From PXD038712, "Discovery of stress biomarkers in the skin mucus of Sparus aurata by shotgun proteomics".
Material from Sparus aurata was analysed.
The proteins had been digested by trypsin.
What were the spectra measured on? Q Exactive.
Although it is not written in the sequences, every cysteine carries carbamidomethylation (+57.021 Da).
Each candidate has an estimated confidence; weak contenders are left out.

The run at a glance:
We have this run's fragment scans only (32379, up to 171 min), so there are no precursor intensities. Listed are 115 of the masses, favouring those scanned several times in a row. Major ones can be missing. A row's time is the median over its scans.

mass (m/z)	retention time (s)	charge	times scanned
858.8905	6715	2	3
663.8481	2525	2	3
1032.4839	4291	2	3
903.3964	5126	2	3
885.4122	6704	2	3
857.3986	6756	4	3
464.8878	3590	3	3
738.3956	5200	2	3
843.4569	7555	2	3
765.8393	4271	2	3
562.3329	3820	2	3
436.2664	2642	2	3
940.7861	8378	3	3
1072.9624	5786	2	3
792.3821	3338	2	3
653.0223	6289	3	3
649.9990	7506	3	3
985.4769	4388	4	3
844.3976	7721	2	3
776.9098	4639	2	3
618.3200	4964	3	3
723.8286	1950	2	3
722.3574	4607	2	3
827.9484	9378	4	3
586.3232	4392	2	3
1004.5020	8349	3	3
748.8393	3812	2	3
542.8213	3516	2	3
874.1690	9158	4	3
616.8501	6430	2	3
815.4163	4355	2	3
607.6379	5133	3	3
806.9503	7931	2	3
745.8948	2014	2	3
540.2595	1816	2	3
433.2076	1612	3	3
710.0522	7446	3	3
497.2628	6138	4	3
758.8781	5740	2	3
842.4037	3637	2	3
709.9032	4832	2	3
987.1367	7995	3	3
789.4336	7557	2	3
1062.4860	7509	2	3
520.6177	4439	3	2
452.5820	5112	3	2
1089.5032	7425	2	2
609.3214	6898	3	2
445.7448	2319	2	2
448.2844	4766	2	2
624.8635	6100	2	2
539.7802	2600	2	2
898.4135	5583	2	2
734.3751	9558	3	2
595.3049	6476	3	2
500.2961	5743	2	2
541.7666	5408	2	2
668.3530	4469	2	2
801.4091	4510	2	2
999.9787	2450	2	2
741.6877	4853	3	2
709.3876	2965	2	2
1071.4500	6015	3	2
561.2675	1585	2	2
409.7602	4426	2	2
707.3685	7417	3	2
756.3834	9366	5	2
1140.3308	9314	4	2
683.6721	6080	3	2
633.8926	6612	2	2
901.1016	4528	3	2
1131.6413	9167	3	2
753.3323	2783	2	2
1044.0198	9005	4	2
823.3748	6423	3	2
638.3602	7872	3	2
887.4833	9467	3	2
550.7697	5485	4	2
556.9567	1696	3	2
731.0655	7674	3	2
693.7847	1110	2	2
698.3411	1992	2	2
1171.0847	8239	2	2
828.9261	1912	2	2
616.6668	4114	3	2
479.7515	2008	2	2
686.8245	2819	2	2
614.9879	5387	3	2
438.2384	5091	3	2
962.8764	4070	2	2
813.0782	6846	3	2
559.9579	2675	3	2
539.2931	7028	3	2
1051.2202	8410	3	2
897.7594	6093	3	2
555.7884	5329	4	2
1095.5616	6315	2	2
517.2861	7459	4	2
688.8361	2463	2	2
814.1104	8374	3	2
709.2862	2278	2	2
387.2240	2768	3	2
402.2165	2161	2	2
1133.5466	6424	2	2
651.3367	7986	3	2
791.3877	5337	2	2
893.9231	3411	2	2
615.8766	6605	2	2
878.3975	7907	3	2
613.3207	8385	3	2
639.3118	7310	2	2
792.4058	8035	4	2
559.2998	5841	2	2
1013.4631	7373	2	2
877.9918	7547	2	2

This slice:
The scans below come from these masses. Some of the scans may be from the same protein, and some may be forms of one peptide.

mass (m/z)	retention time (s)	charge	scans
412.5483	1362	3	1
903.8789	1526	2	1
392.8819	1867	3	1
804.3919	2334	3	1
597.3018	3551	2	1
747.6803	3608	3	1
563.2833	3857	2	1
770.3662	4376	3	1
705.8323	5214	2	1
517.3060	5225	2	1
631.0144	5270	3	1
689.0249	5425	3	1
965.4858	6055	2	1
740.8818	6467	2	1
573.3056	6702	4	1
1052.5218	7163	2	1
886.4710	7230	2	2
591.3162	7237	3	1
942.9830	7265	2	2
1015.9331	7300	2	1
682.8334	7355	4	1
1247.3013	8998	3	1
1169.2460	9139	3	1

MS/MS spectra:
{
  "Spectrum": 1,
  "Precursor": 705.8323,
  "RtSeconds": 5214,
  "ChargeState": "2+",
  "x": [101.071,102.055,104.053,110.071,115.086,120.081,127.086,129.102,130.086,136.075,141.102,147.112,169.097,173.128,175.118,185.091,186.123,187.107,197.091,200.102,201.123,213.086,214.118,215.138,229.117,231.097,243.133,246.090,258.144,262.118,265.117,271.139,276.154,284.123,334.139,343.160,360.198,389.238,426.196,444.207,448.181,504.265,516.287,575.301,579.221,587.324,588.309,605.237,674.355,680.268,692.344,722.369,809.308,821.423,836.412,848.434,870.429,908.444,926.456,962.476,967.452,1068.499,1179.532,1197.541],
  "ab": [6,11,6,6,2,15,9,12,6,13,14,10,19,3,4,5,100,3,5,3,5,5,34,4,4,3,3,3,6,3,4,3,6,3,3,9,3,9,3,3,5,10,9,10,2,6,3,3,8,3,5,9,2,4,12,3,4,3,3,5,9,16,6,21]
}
Fragment annotation:
imm(E): 102.055
imm(M): 104.053
imm(F): 120.081
y1-H2O: 129.102
y1-NH3: 130.086
y1: 147.112
a2: 186.123
b2-NH3: 197.091
int VE-CO: 201.123
int ET-H2O: 213.086
b2: 214.118
int VE: 229.117
int ET: 231.097
int IE: 243.133
int MN: 246.090
y2-H2O: 258.144
int NF: 262.118
y2: 276.154
int FAD: 334.139
b3: 343.160
y3: 389.238
b4-H2O: 426.196
b4: 444.207
int NFAD: 448.181
y4: 504.265
y5: 575.301
y6: 722.369
y7: 836.412
y8: 967.452
y9: 1068.499
y10-H2O: 1179.532
y10: 1197.541
Hits: {"NVETMNFADIEK": 0.99}
From: Dihydrolipoyllysine-residue succinyltransferase component of 2-oxoglutarate dehydrogenase complex, mitochondrial (DLST, A0A671V2Q1)
Likely co-fragmented peptide: LTGIHETSSIEEFSAGVANR (3+), giving y1 175.118, b2 215.138, y3 360.198, y5 516.287, y6 587.324, y7 674.355, y8 821.423, b9 926.456

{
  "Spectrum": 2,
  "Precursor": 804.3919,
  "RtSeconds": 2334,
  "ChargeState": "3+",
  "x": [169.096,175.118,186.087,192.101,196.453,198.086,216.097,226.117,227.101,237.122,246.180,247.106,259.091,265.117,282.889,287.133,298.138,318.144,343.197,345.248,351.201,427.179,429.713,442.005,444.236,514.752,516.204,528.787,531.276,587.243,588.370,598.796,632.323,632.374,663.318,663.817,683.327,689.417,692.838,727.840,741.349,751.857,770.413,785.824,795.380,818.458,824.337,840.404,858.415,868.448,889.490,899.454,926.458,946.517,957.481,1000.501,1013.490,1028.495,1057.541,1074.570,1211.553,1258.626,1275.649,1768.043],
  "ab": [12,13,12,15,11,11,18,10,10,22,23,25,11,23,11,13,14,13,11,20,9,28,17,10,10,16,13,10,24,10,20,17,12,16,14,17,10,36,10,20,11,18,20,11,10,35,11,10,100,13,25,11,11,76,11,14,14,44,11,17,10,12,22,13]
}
Fragment annotation:
int EPA: 298.138
int EEPA: 427.179
y8²⁺: 429.713
b9²⁺: 514.752
y5: 531.276
b11²⁺: 598.796
y6: 632.323
b12²⁺: 663.318
b12²⁺ 13C: 663.817
y13-H2O²⁺: 683.327
b13²⁺: 727.840
b7: 770.413
y8-H2O: 840.404
y8: 858.415
b8: 899.454
y9: 957.481
a9: 1000.501
b9: 1028.495
Hits: {"RKAEAVDEEPAEEVPETPASEK": 0.90}
From: Nucleolar protein 56 (NOP56, A0A671U415)

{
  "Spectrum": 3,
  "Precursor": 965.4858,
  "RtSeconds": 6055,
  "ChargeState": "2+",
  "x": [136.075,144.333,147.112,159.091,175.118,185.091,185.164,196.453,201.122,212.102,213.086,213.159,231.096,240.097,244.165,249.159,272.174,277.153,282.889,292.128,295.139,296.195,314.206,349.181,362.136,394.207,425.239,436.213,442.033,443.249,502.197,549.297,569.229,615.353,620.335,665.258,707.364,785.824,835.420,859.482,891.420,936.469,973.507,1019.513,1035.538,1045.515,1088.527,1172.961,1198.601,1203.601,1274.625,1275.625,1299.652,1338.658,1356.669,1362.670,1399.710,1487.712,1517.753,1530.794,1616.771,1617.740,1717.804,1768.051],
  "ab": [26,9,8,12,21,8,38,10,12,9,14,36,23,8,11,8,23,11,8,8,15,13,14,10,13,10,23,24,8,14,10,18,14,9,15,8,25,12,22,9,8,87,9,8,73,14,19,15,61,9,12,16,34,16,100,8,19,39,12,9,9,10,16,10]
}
Fragment annotation: nothing assigned
Hits: unidentified

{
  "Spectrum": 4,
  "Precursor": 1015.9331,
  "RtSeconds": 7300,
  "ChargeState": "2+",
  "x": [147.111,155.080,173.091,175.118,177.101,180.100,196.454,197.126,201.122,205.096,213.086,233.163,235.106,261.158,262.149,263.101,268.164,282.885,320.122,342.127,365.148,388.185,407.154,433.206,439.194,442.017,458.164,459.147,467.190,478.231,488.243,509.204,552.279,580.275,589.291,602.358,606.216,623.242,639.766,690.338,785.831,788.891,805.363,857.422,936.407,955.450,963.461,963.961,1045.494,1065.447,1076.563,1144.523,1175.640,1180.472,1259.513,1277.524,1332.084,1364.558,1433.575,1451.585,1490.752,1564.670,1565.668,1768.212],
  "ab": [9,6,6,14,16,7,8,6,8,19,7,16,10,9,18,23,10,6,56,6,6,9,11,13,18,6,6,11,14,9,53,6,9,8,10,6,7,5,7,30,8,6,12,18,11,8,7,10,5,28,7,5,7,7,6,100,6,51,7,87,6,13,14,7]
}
Fragment annotation:
y1: 175.118
a2: 177.101
int LS: 201.122
b2: 205.096
int PD: 213.086
int FL-CO: 233.163
int FD-CO: 235.106
int FL: 261.158
y2: 262.149
int FD: 263.101
b3: 320.122
int PDE: 342.127
a4: 439.194
b4: 467.190
y4: 488.243
a5: 552.279
b5: 580.275
y5: 589.291
y6: 690.338
y7: 805.363
y8: 936.407
y9: 1065.447
y10: 1180.472
y11-H2O: 1259.513
y11: 1277.524
y12: 1364.558
y13-H2O: 1433.575
y13: 1451.585
y14: 1564.670
y14 13C: 1565.668
Hits: {"GFDFLSSPDEMDTTPESR": 0.99}
From: Striatin (STRN, A0A671UC45)

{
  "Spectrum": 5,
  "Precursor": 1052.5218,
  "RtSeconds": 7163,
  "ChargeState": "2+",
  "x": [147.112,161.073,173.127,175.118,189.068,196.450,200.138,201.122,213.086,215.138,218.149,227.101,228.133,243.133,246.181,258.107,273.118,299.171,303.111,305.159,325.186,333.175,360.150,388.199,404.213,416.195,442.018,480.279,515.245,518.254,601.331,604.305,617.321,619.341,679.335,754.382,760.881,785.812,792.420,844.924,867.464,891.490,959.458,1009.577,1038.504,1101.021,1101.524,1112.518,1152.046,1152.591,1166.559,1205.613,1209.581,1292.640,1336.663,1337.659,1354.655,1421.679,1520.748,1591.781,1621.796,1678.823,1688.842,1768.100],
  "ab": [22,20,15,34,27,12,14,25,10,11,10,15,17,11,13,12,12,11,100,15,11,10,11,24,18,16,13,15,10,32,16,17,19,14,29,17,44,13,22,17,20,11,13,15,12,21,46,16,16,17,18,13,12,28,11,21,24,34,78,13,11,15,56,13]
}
Fragment annotation:
y1: 147.112
a2: 161.073
b2: 189.068
y2: 246.181
int GIQ: 299.171
b3: 303.111
int NLP: 325.186
a4: 388.199
b4: 416.195
y4: 480.279
y14²⁺: 760.881
y16²⁺: 844.924
y9: 1038.504
y10: 1166.559
y12: 1336.663
y14: 1520.748
y15: 1591.781
y16: 1688.842
Hits: {"GMNLPAPSGIQTNDLDAYVK": 0.99}
From: Coiled-coil and C2 domain-containing protein 1B (CC2D1B, A0A671VJC8)

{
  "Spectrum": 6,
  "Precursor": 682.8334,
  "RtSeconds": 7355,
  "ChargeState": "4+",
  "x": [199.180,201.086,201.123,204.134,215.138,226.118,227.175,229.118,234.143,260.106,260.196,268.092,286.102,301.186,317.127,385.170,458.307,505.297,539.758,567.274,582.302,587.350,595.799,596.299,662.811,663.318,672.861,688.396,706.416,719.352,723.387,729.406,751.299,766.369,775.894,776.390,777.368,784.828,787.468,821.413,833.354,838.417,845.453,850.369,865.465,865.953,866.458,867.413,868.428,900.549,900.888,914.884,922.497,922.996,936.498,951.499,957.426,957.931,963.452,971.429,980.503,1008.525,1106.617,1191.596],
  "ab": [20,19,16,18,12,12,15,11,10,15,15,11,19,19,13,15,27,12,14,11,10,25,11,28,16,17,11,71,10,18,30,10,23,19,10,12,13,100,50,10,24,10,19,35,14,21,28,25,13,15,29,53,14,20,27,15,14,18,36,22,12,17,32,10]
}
Fragment annotation:
y4: 458.307
y5: 587.350
y6: 688.396
b6-NH3: 751.299
b13²⁺: 784.828
y7: 787.468
b14²⁺: 833.354
y8: 900.549
b15²⁺: 914.884
b16²⁺: 971.429
Hits: {"GYFEDRRPSANCDPYIVTEALVR": 0.90}
From: Glutamine synthetase (GLUL, A0A671V013)

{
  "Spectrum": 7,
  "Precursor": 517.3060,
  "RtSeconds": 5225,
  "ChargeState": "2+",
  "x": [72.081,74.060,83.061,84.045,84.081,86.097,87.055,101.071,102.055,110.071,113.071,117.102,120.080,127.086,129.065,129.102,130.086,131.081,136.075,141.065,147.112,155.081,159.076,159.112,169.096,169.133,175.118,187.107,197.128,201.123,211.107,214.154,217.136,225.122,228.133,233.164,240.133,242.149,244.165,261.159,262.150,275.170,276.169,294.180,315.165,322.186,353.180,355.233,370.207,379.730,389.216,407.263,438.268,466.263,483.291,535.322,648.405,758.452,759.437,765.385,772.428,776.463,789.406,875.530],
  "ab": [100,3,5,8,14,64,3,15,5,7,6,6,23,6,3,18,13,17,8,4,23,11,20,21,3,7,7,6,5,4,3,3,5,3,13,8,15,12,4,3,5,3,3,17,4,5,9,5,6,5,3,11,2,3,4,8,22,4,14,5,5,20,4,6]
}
Fragment annotation:
imm(V): 72.081
imm(Q-NH3): 84.045
imm(K-NH3): 84.081
imm(L/I): 86.097
imm(Q): 101.071
imm(F): 120.080
y1-H2O: 129.102
y1-NH3: 130.086
a2: 131.081
b2-H2O: 141.065
y1: 147.112
b2: 159.076
int SV-CO: 159.112
int SV-H2O: 169.096
int SV: 187.107
int QL-CO: 214.154
int VQ: 228.133
int LF-CO: 233.164
b3-H2O: 240.133
int QL: 242.149
int LF: 261.159
y2-H2O: 276.169
y2: 294.180
int SVQ: 315.165
int LQL: 355.233
int QLQ: 370.207
int QLF: 389.216
y3: 407.263
y7²⁺: 438.268
int QLQL: 483.291
y4: 535.322
y5: 648.405
y6-NH3: 759.437
y6: 776.463
y7: 875.530
Hits: {"ASVQLQLFK": 0.99}
From: Structural maintenance of chromosomes protein (SMC1A, A0A671XB76)

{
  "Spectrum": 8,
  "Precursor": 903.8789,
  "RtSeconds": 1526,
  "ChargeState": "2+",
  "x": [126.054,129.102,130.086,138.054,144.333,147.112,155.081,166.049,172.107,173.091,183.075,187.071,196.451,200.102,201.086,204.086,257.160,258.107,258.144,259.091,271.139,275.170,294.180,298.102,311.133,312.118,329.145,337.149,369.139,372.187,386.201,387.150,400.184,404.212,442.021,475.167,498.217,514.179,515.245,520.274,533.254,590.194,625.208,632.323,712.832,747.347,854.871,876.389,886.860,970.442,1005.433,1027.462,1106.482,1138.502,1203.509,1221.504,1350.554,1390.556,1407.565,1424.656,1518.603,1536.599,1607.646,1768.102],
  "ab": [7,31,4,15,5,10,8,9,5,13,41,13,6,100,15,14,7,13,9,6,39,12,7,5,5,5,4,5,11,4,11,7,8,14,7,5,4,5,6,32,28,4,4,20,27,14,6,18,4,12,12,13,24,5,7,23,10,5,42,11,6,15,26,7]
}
Fragment annotation:
y1-H2O: 129.102
y1-NH3: 130.086
y1: 147.112
a2: 172.107
int AE-CO: 173.091
b2-NH3: 183.075
int EG: 187.071
b2: 200.102
int AE: 201.086
y2-H2O: 257.160
int EQ: 258.107
y2-NH3: 258.144
int EE: 259.091
b3: 271.139
y2: 275.170
int QAE-H2O: 311.133
int QAE: 329.145
int EEQ-H2O: 369.139
a4: 372.187
y3-H2O: 386.201
int EEQ: 387.150
b4: 400.184
y3: 404.212
int EDTE: 475.167
y4-H2O: 515.245
y4: 533.254
y5: 632.323
y6: 747.347
y7: 876.389
y8: 1005.433
y9: 1106.482
y10: 1221.504
y11: 1350.554
y12: 1407.565
y13-H2O: 1518.603
y13: 1536.599
y14: 1607.646
Hits: {"AQAEGEDTEEDVEEQK": 0.99}
From: N(6)-adenosine-methyltransferase non-catalytic subunit METTL14 (METTL14, A0A671X2D4)

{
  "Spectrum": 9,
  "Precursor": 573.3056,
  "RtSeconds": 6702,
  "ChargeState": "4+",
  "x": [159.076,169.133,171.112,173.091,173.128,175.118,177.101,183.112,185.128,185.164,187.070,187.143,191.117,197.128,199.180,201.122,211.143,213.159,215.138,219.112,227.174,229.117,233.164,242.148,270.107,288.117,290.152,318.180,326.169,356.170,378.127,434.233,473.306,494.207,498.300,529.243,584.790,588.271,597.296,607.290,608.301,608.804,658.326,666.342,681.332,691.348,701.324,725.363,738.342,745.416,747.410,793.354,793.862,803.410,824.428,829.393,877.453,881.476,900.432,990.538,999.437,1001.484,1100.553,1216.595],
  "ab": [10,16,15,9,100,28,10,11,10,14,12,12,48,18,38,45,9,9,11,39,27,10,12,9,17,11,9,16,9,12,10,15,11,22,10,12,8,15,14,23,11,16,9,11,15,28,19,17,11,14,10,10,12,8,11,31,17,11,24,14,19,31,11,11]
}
Fragment annotation:
a2: 173.128
b2-H2O: 183.112
b2: 201.122
int ASE-H2O: 270.107
int ASE: 288.117
int PVE: 326.169
int AFH: 356.170
y4: 498.300
y7: 829.393
y8: 900.432
y9: 1001.484
y10: 1100.553
Hits: {"SLAFHPVEPVLVTASEDHTLK": 0.90}
From: a variant or close relative of Striatin (STRN, A0A671UC45)

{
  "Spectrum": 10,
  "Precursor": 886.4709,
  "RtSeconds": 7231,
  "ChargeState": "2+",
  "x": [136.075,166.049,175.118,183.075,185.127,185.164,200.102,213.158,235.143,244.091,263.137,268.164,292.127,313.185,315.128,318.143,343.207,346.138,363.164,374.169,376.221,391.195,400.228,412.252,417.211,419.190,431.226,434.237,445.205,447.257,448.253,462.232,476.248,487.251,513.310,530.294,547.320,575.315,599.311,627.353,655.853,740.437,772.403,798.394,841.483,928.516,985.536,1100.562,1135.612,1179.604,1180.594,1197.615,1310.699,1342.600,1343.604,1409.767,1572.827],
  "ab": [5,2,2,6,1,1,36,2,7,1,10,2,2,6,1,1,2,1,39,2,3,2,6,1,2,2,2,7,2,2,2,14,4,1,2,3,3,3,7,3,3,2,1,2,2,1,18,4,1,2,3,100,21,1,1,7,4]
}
Fragment annotation:
imm(Y): 136.075
y1: 175.118
b2-NH3: 183.075
int VL-CO: 185.164
b2: 200.102
int VL: 213.158
int YV-CO: 235.143
int YV: 263.137
int IGP: 268.164
int QY: 292.127
y3: 343.207
b3-NH3: 346.138
b3: 363.164
int YVL: 376.221
int QYV: 391.195
y4: 400.228
a4: 434.237
b4-NH3: 445.205
b4: 462.232
y5: 513.310
a5: 547.320
b5: 575.315
y12²⁺: 599.311
y6: 627.353
y13²⁺: 655.853
y7: 740.437
y8: 841.483
y9: 928.516
y10: 985.536
y11: 1100.562
y12-H2O: 1179.604
y12-NH3: 1180.594
y12: 1197.615
y13: 1310.699
y14: 1409.767
y15: 1572.827
Hits: {"AQYVLPDGSTLNIGPAR": 0.99}
From: Actin related protein 1B (ACTR1A, A0A671VYM3)

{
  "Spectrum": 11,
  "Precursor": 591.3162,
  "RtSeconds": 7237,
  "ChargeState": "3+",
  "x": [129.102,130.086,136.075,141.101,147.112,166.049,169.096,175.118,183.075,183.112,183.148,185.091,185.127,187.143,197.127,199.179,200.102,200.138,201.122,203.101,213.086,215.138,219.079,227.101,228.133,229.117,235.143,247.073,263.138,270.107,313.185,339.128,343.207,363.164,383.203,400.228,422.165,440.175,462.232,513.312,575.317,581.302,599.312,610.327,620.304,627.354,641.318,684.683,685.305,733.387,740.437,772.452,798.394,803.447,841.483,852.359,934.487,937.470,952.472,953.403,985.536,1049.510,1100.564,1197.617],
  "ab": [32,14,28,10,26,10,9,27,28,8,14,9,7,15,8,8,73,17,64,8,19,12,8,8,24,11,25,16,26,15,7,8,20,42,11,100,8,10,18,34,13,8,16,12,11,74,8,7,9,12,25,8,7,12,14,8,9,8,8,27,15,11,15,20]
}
Same neutral mass as scan 10, at another charge and at about the same time. The peaks in common include that scan's y5, y6, y7, y8, y10, y11, y12 and y12²⁺.
Fragment annotation:
imm(Y): 136.075
int PA-CO: 141.101
int PA: 169.096
y1: 175.118
b2-NH3: 183.075
int PD-CO: 185.091
int TL-CO: 187.143
int TL-H2O: 197.127
b2: 200.102
int LN-CO: 200.138
int PD: 213.086
int TL: 215.138
int LN: 228.133
int YV-CO: 235.143
int YV: 263.138
int PDG: 270.107
y3: 343.207
b3: 363.164
y4-NH3: 383.203
y4: 400.228
b4: 462.232
y5: 513.312
b5: 575.317
y12²⁺: 599.312
y6-NH3: 610.327
y6: 627.354
y7: 740.437
y8: 841.483
y10: 985.536
y11: 1100.564
y12: 1197.617
Hits: {"AQYVLPDGSTLNIGPAR": 0.99}
From: Actin related protein 1B (ACTR1A, A0A671VYM3)

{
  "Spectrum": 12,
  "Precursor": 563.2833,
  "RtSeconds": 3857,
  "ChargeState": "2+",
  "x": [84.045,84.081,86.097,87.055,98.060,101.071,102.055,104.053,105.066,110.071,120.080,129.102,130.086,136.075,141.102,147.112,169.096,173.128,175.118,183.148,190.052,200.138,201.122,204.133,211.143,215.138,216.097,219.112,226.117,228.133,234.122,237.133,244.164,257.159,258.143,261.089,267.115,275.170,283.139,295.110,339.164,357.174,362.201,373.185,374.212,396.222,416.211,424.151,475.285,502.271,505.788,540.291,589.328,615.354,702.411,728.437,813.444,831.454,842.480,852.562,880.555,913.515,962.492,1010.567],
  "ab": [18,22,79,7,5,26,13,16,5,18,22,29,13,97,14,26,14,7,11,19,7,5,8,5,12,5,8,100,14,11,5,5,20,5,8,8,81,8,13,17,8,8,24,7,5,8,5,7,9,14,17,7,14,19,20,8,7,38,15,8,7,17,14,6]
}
Fragment annotation:
imm(E-H2O): 84.045
imm(K-NH3): 84.081
imm(L/I): 86.097
imm(N): 87.055
imm(Q): 101.071
imm(E): 102.055
imm(M): 104.053
y1-H2O: 129.102
y1-NH3: 130.086
imm(Y): 136.075
y1: 147.112
int LS-CO: 173.128
int LN-CO: 200.138
int LS: 201.122
int SQ: 216.097
int LN: 228.133
y2-H2O: 257.159
y2-NH3: 258.143
int ME: 261.089
a2: 267.115
y2: 275.170
b2: 295.110
int ELN-H2O: 339.164
int ELN: 357.174
y3: 362.201
b3: 424.151
y4: 475.285
y5: 589.328
y6: 702.411
y7-H2O: 813.444
y7: 831.454
y8: 962.492
Hits: {"YMELNLSQK": 0.99}
From: Prefoldin subunit 3 (VBP1, A0A671VWW1)

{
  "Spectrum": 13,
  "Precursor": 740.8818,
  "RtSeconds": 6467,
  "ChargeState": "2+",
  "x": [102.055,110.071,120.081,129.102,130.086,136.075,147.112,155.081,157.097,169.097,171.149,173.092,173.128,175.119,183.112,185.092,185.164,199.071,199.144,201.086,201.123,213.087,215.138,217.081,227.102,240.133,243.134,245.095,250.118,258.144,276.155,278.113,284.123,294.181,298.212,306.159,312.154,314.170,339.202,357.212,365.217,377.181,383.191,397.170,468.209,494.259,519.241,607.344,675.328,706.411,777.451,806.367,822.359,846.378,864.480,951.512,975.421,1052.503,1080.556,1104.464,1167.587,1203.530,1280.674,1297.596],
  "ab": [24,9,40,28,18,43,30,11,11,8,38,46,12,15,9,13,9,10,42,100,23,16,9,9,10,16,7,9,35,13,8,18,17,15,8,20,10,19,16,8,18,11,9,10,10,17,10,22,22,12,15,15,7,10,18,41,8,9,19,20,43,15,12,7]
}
Fragment annotation:
imm(E): 102.055
imm(F): 120.081
y1-H2O: 129.102
y1-NH3: 130.086
y1: 147.112
a2: 173.092
int LS-CO: 173.128
int LS-H2O: 183.112
int SE-H2O: 199.071
b2: 201.086
int LS: 201.123
int EL-CO: 215.138
int SE: 217.081
int SAV-H2O: 240.133
int EL: 243.134
int SAV: 258.144
y2: 294.181
b3: 314.170
y3: 365.217
b4-H2O: 383.191
y4: 494.259
y5: 607.344
y6: 706.411
y7: 777.451
y8: 864.480
y9: 951.512
y10: 1080.556
y11: 1167.587
y12: 1280.674
Hits: {"AELSESSAVLEAFK": 0.99}
From: Striatin (STRN, A0A671UC45)
Likely co-fragmented peptide: VVVSAPSPDAPM[Oxidation]FVMGVNEEK (3+), giving b2 199.144, y2 276.155, b3 298.212, y4 519.241, y6 675.328, y7 806.367, y9 1052.503

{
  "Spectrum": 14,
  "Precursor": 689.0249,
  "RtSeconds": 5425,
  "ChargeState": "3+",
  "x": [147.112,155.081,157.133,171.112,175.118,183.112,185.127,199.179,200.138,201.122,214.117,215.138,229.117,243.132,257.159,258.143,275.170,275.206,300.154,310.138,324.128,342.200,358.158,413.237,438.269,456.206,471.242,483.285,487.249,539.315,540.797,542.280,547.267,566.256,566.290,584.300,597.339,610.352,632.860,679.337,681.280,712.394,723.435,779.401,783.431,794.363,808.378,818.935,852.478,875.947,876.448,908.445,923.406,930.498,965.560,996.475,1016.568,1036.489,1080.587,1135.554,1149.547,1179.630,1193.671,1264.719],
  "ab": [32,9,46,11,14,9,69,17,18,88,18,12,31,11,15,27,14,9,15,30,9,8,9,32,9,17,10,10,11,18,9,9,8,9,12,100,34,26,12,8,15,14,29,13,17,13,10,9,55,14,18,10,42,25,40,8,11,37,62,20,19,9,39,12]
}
Fragment annotation:
y1: 147.112
a2: 201.122
b2: 229.117
y2-H2O: 257.159
y2-NH3: 258.143
y2: 275.170
int LEG: 300.154
int PPD: 310.138
int GEH: 324.128
int EIV: 342.200
b3: 358.158
y4: 487.249
y5-H2O: 566.290
y5: 584.300
b6: 681.280
y6: 712.394
y7: 783.431
b7: 794.363
b8: 923.406
y8: 930.498
b9: 1036.489
b10: 1135.554
Hits: {"DLEGEHIEIVFAKPPDQK": 0.99}
From: Synaptotagmin binding, cytoplasmic RNA interacting protein, like (SYNCRIP, A0A671YXQ6)
Likely co-fragmented peptide: LALDIEIATYKK (2+), giving b2 185.127, y2 275.206, b4 413.237, y3 438.269, y4 539.315, y5 610.352, y6 723.435, y7 852.478, y8 965.560, y9 1080.587, y10 1193.671

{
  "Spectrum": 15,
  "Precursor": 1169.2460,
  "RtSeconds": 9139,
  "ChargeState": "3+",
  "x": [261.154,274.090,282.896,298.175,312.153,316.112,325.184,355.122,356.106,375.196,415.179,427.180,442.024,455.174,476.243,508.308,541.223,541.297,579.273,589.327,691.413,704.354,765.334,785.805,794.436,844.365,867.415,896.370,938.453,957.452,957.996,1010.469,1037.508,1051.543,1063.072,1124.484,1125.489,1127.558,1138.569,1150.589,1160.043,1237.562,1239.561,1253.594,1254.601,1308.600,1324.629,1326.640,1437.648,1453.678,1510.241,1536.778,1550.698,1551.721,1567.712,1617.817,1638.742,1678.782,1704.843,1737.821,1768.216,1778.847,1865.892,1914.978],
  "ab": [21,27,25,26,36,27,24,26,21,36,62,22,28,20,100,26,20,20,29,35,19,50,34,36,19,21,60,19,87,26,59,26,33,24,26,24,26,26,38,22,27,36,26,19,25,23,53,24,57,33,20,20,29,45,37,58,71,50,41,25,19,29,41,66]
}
Fragment annotation:
y2: 261.154
int DEA: 316.112
y3: 375.196
b4: 415.179
y4: 476.243
y5: 589.327
y6: 704.354
b8: 844.365
y7: 867.415
y8: 938.453
b9: 957.452
y9: 1051.543
b11: 1127.558
y10: 1138.569
y11: 1253.594
y11 13C: 1254.601
y12: 1324.629
y13: 1453.678
y14-NH3: 1550.698
y14: 1567.712
y15: 1638.742
y16: 1737.821
Hits: {"VDEAVSNELGLGELAGLTVANEADSLAYDITNNK": 0.99}
From: a variant or close relative of Striatin (STRN, A0A671UC45)

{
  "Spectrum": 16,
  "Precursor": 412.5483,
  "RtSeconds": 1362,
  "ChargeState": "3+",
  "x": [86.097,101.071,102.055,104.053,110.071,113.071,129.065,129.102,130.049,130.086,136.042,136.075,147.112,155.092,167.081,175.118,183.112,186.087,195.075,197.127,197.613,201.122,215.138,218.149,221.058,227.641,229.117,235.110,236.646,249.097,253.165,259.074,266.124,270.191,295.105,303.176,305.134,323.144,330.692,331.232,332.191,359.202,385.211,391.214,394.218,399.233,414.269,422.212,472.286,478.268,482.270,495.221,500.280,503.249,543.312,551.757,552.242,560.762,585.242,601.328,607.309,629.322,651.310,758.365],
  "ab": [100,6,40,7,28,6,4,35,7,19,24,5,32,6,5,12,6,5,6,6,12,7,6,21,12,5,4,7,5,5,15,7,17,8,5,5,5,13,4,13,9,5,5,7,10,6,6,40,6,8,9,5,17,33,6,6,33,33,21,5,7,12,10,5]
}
Fragment annotation:
imm(L/I): 86.097
imm(E): 102.055
imm(M): 104.053
y1-H2O: 129.102
y1-NH3: 130.086
y1: 147.112
y2-NH3: 201.122
y2: 218.149
b2-NH3: 253.165
b2: 270.191
y3: 331.232
parent-CH4SO³⁺: 391.214
b3: 399.233
y4-CH4SO: 414.269
a4: 472.286
y4: 478.268
b4-H2O: 482.270
b4: 500.280
y5-CH4SO: 543.312
a5: 601.328
y5: 607.309
b5: 629.322
b6: 758.365
Hits: {"LRETEEM[Oxidation]LAK": 0.99}
From: Charged multivesicular body protein 4c-like (chmp4ba, A0A671UQ97)

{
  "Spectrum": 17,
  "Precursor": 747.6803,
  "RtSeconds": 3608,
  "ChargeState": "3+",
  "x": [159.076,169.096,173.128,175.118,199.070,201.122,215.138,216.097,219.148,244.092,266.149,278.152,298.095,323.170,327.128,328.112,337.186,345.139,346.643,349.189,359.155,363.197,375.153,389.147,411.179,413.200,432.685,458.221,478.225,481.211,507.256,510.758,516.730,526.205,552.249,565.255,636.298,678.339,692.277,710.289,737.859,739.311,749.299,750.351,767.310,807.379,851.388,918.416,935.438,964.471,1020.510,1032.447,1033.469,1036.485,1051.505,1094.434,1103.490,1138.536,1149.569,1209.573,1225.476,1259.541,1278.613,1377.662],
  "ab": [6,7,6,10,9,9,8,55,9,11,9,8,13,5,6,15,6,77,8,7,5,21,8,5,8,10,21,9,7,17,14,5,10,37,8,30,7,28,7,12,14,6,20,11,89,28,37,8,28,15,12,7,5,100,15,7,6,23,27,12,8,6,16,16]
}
Fragment annotation:
int AS: 159.076
int PA: 169.096
int SL-CO: 173.128
int SL: 201.122
int LT: 215.138
int TN: 216.097
int NE: 244.092
int PPA: 266.149
y2: 278.152
b2: 298.095
int GPPA: 323.170
int TNE-H2O: 327.128
int PPAA: 337.186
int TNE: 345.139
b6-H2O²⁺: 346.643
y3: 349.189
int EGTA: 359.155
b7-H2O²⁺: 375.153
int CID: 389.147
b3: 411.179
int IDPS: 413.200
b8²⁺: 432.685
int LTNE: 458.221
b9²⁺: 481.211
y5: 507.256
b10²⁺: 516.730
b4: 526.205
b11²⁺: 552.249
y6: 636.298
b6-H2O: 692.277
b6: 710.289
y15²⁺: 737.859
a7: 739.311
b7-H2O: 749.299
b7: 767.310
y8: 851.388
y9: 964.471
b10: 1032.447
y10: 1051.505
b11: 1103.490
y11: 1138.536
y12: 1209.573
b13-H2O: 1259.541
y14: 1377.662
Hits: {"HCIDPSGPPAASSLTNEGTAMK": 0.99}
From: Oxysterol-binding protein (OSBPL9, A0A671VUN3)

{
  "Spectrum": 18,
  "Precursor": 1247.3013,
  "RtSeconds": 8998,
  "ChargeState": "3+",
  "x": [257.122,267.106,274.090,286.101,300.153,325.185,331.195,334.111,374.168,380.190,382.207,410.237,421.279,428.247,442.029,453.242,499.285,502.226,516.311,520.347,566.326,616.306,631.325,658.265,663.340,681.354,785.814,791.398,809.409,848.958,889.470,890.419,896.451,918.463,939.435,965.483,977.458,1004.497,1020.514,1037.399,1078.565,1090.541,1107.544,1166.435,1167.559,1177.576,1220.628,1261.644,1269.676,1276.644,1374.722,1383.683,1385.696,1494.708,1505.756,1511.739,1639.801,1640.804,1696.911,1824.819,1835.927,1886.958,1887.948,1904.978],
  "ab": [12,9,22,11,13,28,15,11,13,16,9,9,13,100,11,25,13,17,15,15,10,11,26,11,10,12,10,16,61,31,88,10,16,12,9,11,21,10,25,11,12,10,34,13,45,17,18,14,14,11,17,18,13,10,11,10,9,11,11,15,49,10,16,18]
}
Fragment annotation:
int QQ: 257.122
b2: 267.106
int PVQ: 325.185
int PFE: 374.168
b3: 380.190
int PGLN: 382.207
int PVQQ: 453.242
y4-NH3: 499.285
int PFEQ: 502.226
y4: 516.311
int PGLNAI: 566.326
int PVQQY: 616.306
b12²⁺: 631.325
b6-H2O: 663.340
b6: 681.354
b7-H2O: 791.398
b7: 809.409
y7: 889.470
b17²⁺: 896.451
y15²⁺: 918.463
y8: 1020.514
y9: 1107.544
y10: 1220.628
b12: 1261.644
b13: 1374.722
y11: 1383.683
y12-NH3: 1494.708
b14: 1505.756
y12: 1511.739
y13: 1639.801
y13 13C: 1640.804
y15: 1835.927
b18-H2O: 1886.958
b18-NH3: 1887.948
b18: 1904.978
Hits: {"EHLTSLQPGLNAIMQASLPVQQYLSMPFEQIQK": 0.90}
From: THO complex 5 (THOC5, A0A671W2X4)

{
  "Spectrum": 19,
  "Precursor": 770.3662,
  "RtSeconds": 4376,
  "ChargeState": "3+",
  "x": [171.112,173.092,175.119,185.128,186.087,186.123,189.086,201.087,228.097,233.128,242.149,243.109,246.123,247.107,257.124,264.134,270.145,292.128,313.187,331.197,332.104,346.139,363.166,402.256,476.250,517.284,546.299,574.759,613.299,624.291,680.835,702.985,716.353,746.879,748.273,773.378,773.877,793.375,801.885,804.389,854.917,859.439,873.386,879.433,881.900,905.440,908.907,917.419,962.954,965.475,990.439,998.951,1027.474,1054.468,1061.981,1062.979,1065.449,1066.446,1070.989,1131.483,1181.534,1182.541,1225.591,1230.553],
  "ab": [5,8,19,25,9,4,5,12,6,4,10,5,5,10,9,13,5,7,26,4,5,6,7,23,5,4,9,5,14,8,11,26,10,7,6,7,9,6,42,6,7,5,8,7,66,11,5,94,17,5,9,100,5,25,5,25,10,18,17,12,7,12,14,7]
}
Fragment annotation:
y1: 175.119
b2: 185.128
int NA: 186.087
int LQ: 242.149
int GNA: 243.109
int QY-CO: 264.134
int QY: 292.128
b3: 313.187
int CGN: 332.104
int QYA: 363.166
y3: 402.256
b4: 476.250
y4: 517.284
y9²⁺: 574.759
y10²⁺: 624.291
y11²⁺: 680.835
y12²⁺: 716.353
y13²⁺: 773.378
y13²⁺ 13C: 773.877
y14-NH3²⁺: 793.375
y14²⁺: 801.885
y7: 859.439
y15-NH3²⁺: 873.386
y15²⁺: 881.900
y16-NH3²⁺: 908.907
y16²⁺: 917.419
y17-NH3²⁺: 990.439
y17²⁺: 998.951
y18-NH3²⁺: 1054.468
y18²⁺: 1062.979
y9-NH3: 1131.483
y10-NH3: 1230.553
Hits: {"ALQYACGNALVCENVEDARR": 0.99}
From: Structural maintenance of chromosomes protein (SMC1A, A0A671XB76)

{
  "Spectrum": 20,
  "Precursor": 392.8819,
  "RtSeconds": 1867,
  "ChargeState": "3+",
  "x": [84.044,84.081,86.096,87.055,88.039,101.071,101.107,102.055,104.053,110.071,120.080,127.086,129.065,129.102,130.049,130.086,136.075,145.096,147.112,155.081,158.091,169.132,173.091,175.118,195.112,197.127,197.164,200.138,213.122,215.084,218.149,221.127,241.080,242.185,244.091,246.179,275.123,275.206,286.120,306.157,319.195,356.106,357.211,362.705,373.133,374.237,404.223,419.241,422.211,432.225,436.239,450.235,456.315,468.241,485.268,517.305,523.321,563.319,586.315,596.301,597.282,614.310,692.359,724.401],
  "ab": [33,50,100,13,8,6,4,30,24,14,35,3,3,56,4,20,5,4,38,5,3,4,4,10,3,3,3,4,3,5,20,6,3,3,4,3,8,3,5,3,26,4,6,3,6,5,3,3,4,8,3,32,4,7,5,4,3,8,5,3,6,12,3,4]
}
Fragment annotation:
imm(E-H2O): 84.044
imm(K-NH3): 84.081
imm(L/I): 86.096
imm(D): 88.039
imm(Q): 101.071
a1: 101.107
imm(E): 102.055
imm(M): 104.053
y1-H2O: 129.102
y1-NH3: 130.086
int TA-CO: 145.096
y1: 147.112
int TA-H2O: 155.081
int TA: 173.091
y2-H2O: 200.138
y2: 218.149
b2: 242.185
int DQ: 244.091
y3: 319.195
b3: 357.211
int DQE: 373.133
y4-H2O: 432.225
y4: 450.235
b4-NH3: 468.241
b4: 485.268
y5: 563.319
a5: 586.315
b5-H2O: 596.301
b5-NH3: 597.282
b5: 614.310
y6: 692.359
Hits: {"KIDQELMTAK": 0.99}
From: Charged multivesicular body protein 4c-like (chmp4ba, A0A671UQ97)

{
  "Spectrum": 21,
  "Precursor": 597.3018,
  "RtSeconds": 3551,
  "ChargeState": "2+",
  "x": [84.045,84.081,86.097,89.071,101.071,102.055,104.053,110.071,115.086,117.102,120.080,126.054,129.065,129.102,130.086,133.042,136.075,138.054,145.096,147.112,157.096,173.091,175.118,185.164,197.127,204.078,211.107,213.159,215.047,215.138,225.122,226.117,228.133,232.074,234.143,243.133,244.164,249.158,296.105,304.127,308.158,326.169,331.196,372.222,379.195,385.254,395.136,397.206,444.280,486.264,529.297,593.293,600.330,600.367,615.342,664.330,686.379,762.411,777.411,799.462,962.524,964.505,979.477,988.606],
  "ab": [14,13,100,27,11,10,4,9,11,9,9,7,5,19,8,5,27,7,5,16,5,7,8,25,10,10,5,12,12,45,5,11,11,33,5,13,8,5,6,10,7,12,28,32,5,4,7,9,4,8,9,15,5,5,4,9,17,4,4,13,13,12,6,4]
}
Fragment annotation:
imm(Q-NH3): 84.045
imm(K-NH3): 84.081
imm(L/I): 86.097
imm(Q): 101.071
y1-H2O: 129.102
y1-NH3: 130.086
imm(C(cam)): 133.042
imm(Y): 136.075
y1: 147.112
a2: 204.078
b2: 232.074
y3: 372.222
b3: 395.136
y4: 486.264
y6: 686.379
y7: 799.462
y8: 962.524
Hits: {"ACYLSLNPQK": 0.99}
From: Actin related protein 1B (ACTR1A, A0A671VYM3)

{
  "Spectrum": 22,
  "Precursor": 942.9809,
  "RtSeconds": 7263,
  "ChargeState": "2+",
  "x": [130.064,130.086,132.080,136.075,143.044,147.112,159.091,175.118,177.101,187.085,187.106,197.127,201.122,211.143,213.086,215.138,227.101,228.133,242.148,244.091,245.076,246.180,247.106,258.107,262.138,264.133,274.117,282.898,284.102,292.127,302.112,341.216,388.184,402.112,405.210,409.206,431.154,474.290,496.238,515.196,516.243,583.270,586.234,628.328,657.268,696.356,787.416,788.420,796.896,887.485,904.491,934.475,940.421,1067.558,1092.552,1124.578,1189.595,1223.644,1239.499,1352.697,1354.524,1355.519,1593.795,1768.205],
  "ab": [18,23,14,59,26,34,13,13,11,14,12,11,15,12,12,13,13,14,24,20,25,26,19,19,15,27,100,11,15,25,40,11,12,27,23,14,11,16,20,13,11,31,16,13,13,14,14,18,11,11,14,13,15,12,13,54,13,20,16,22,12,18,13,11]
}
Fragment annotation:
y1-NH3: 130.086
imm(Y): 136.075
y1: 147.112
int TI-H2O: 197.127
int TI: 215.138
int LQ: 242.148
y2: 246.180
int QE: 258.107
a2: 264.133
b2-H2O: 274.117
b2: 292.127
b3-NH3: 388.184
b3: 405.210
y4: 474.290
b4-NH3: 516.243
y14-H2O²⁺: 788.420
y8: 904.491
y9: 1067.558
y10: 1124.578
y11: 1223.644
y12: 1352.697
Hits: {"QYLQEVGYTDTILDVK": 0.99}
From: Striatin (STRN, A0A671UC45)

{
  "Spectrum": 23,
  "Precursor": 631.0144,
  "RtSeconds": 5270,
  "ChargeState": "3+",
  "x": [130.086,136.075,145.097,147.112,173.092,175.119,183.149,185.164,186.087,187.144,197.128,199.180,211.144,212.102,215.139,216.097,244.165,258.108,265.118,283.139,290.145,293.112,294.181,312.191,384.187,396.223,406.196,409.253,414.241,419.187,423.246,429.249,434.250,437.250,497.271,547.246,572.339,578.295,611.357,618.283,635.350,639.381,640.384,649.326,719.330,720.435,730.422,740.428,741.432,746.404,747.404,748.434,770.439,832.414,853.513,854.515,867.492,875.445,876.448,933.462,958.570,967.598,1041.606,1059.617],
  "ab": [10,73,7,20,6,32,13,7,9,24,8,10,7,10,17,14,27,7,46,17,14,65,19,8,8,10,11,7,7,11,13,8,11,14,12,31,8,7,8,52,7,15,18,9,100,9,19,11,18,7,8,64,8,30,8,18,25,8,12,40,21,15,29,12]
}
Fragment annotation:
int TA-CO: 145.097
int TA: 173.092
y1: 175.119
int LP-CO: 183.149
a2: 185.164
int TL-CO: 187.144
int TL-H2O: 197.128
int LP: 211.144
int TL: 215.139
int QE: 258.108
y4-H2O²⁺: 265.118
y2: 290.145
int PTL-H2O: 294.181
int PTL: 312.191
a4: 409.253
b8-H2O²⁺: 414.241
y3: 419.187
b8²⁺: 423.246
b4: 437.250
y4: 547.246
y5: 618.283
b6: 635.350
y6: 719.330
a7: 720.435
b7-H2O: 730.422
b7: 748.434
y7: 832.414
y8: 933.462
b9: 958.570
b10-H2O: 1041.606
b10: 1059.617
Hits: {"VLSHPTLPITITAQEDR": 0.99}
From: Striatin (STRN, A0A671UC45)
Likely co-fragmented peptide: YEILTPNAIPK (2+), giving y1 147.112, y2 244.165, b2 293.112, b3 406.196, y6 639.381, y7 740.428, y8 853.513

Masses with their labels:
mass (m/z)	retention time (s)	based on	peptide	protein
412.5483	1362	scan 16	LRETEEM[Oxidation]LAK	chmp4ba
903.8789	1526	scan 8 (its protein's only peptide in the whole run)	AQAEGEDTEEDVEEQK	METTL14 (rests on one peptide)
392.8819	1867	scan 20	KIDQELMTAK	chmp4ba
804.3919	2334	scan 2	RKAEAVDEEPAEEVPETPASEK	NOP56
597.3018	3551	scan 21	ACYLSLNPQK	ACTR1A
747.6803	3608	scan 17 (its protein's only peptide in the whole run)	HCIDPSGPPAASSLTNEGTAMK	OSBPL9 (rests on one peptide)
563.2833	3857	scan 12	YMELNLSQK	VBP1
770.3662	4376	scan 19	ALQYACGNALVCENVEDARR	SMC1A
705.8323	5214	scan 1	NVETMNFADIEK	DLST
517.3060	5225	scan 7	ASVQLQLFK	SMC1A
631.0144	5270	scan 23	VLSHPTLPITITAQEDR	STRN
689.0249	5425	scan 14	DLEGEHIEIVFAKPPDQK	SYNCRIP
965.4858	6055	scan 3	unassigned	-
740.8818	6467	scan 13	AELSESSAVLEAFK	STRN
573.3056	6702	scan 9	SLAFHPVEPVLVTASEDHTLK	a variant or close relative of STRN
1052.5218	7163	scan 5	GMNLPAPSGIQTNDLDAYVK	CC2D1B
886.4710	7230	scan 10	AQYVLPDGSTLNIGPAR	ACTR1A
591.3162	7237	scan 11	AQYVLPDGSTLNIGPAR	ACTR1A
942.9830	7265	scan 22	QYLQEVGYTDTILDVK	STRN
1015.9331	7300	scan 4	GFDFLSSPDEMDTTPESR	STRN
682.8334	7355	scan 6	GYFEDRRPSANCDPYIVTEALVR	GLUL
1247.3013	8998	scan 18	EHLTSLQPGLNAIMQASLPVQQYLSMPFEQIQK	THOC5
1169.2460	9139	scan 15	VDEAVSNELGLGELAGLTVANEADSLAYDITNNK	a variant or close relative of STRN

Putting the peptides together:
- Scans 4, 9, 13, 15, 22 and 23: 6 peptides of Striatin (STRN, A0A671UC45) or of its close relatives.
- Scans 7 and 19: 2 peptides of Structural maintenance of chromosomes protein (SMC1A, A0A671XB76). These scans cover residues 219-227 and 608-627 of its 1231 residues.
- Scans 10, 11 and 21: 2 peptides of Actin related protein 1B (ACTR1A, A0A671VYM3). These scans cover residues 225-234 and 243-259 of its 380 residues.
- Scans 16 and 20: 2 peptides of Charged multivesicular body protein 4c-like (chmp4ba, A0A671UQ97). These scans cover residues 27-36 and 44-53 of its 220 residues.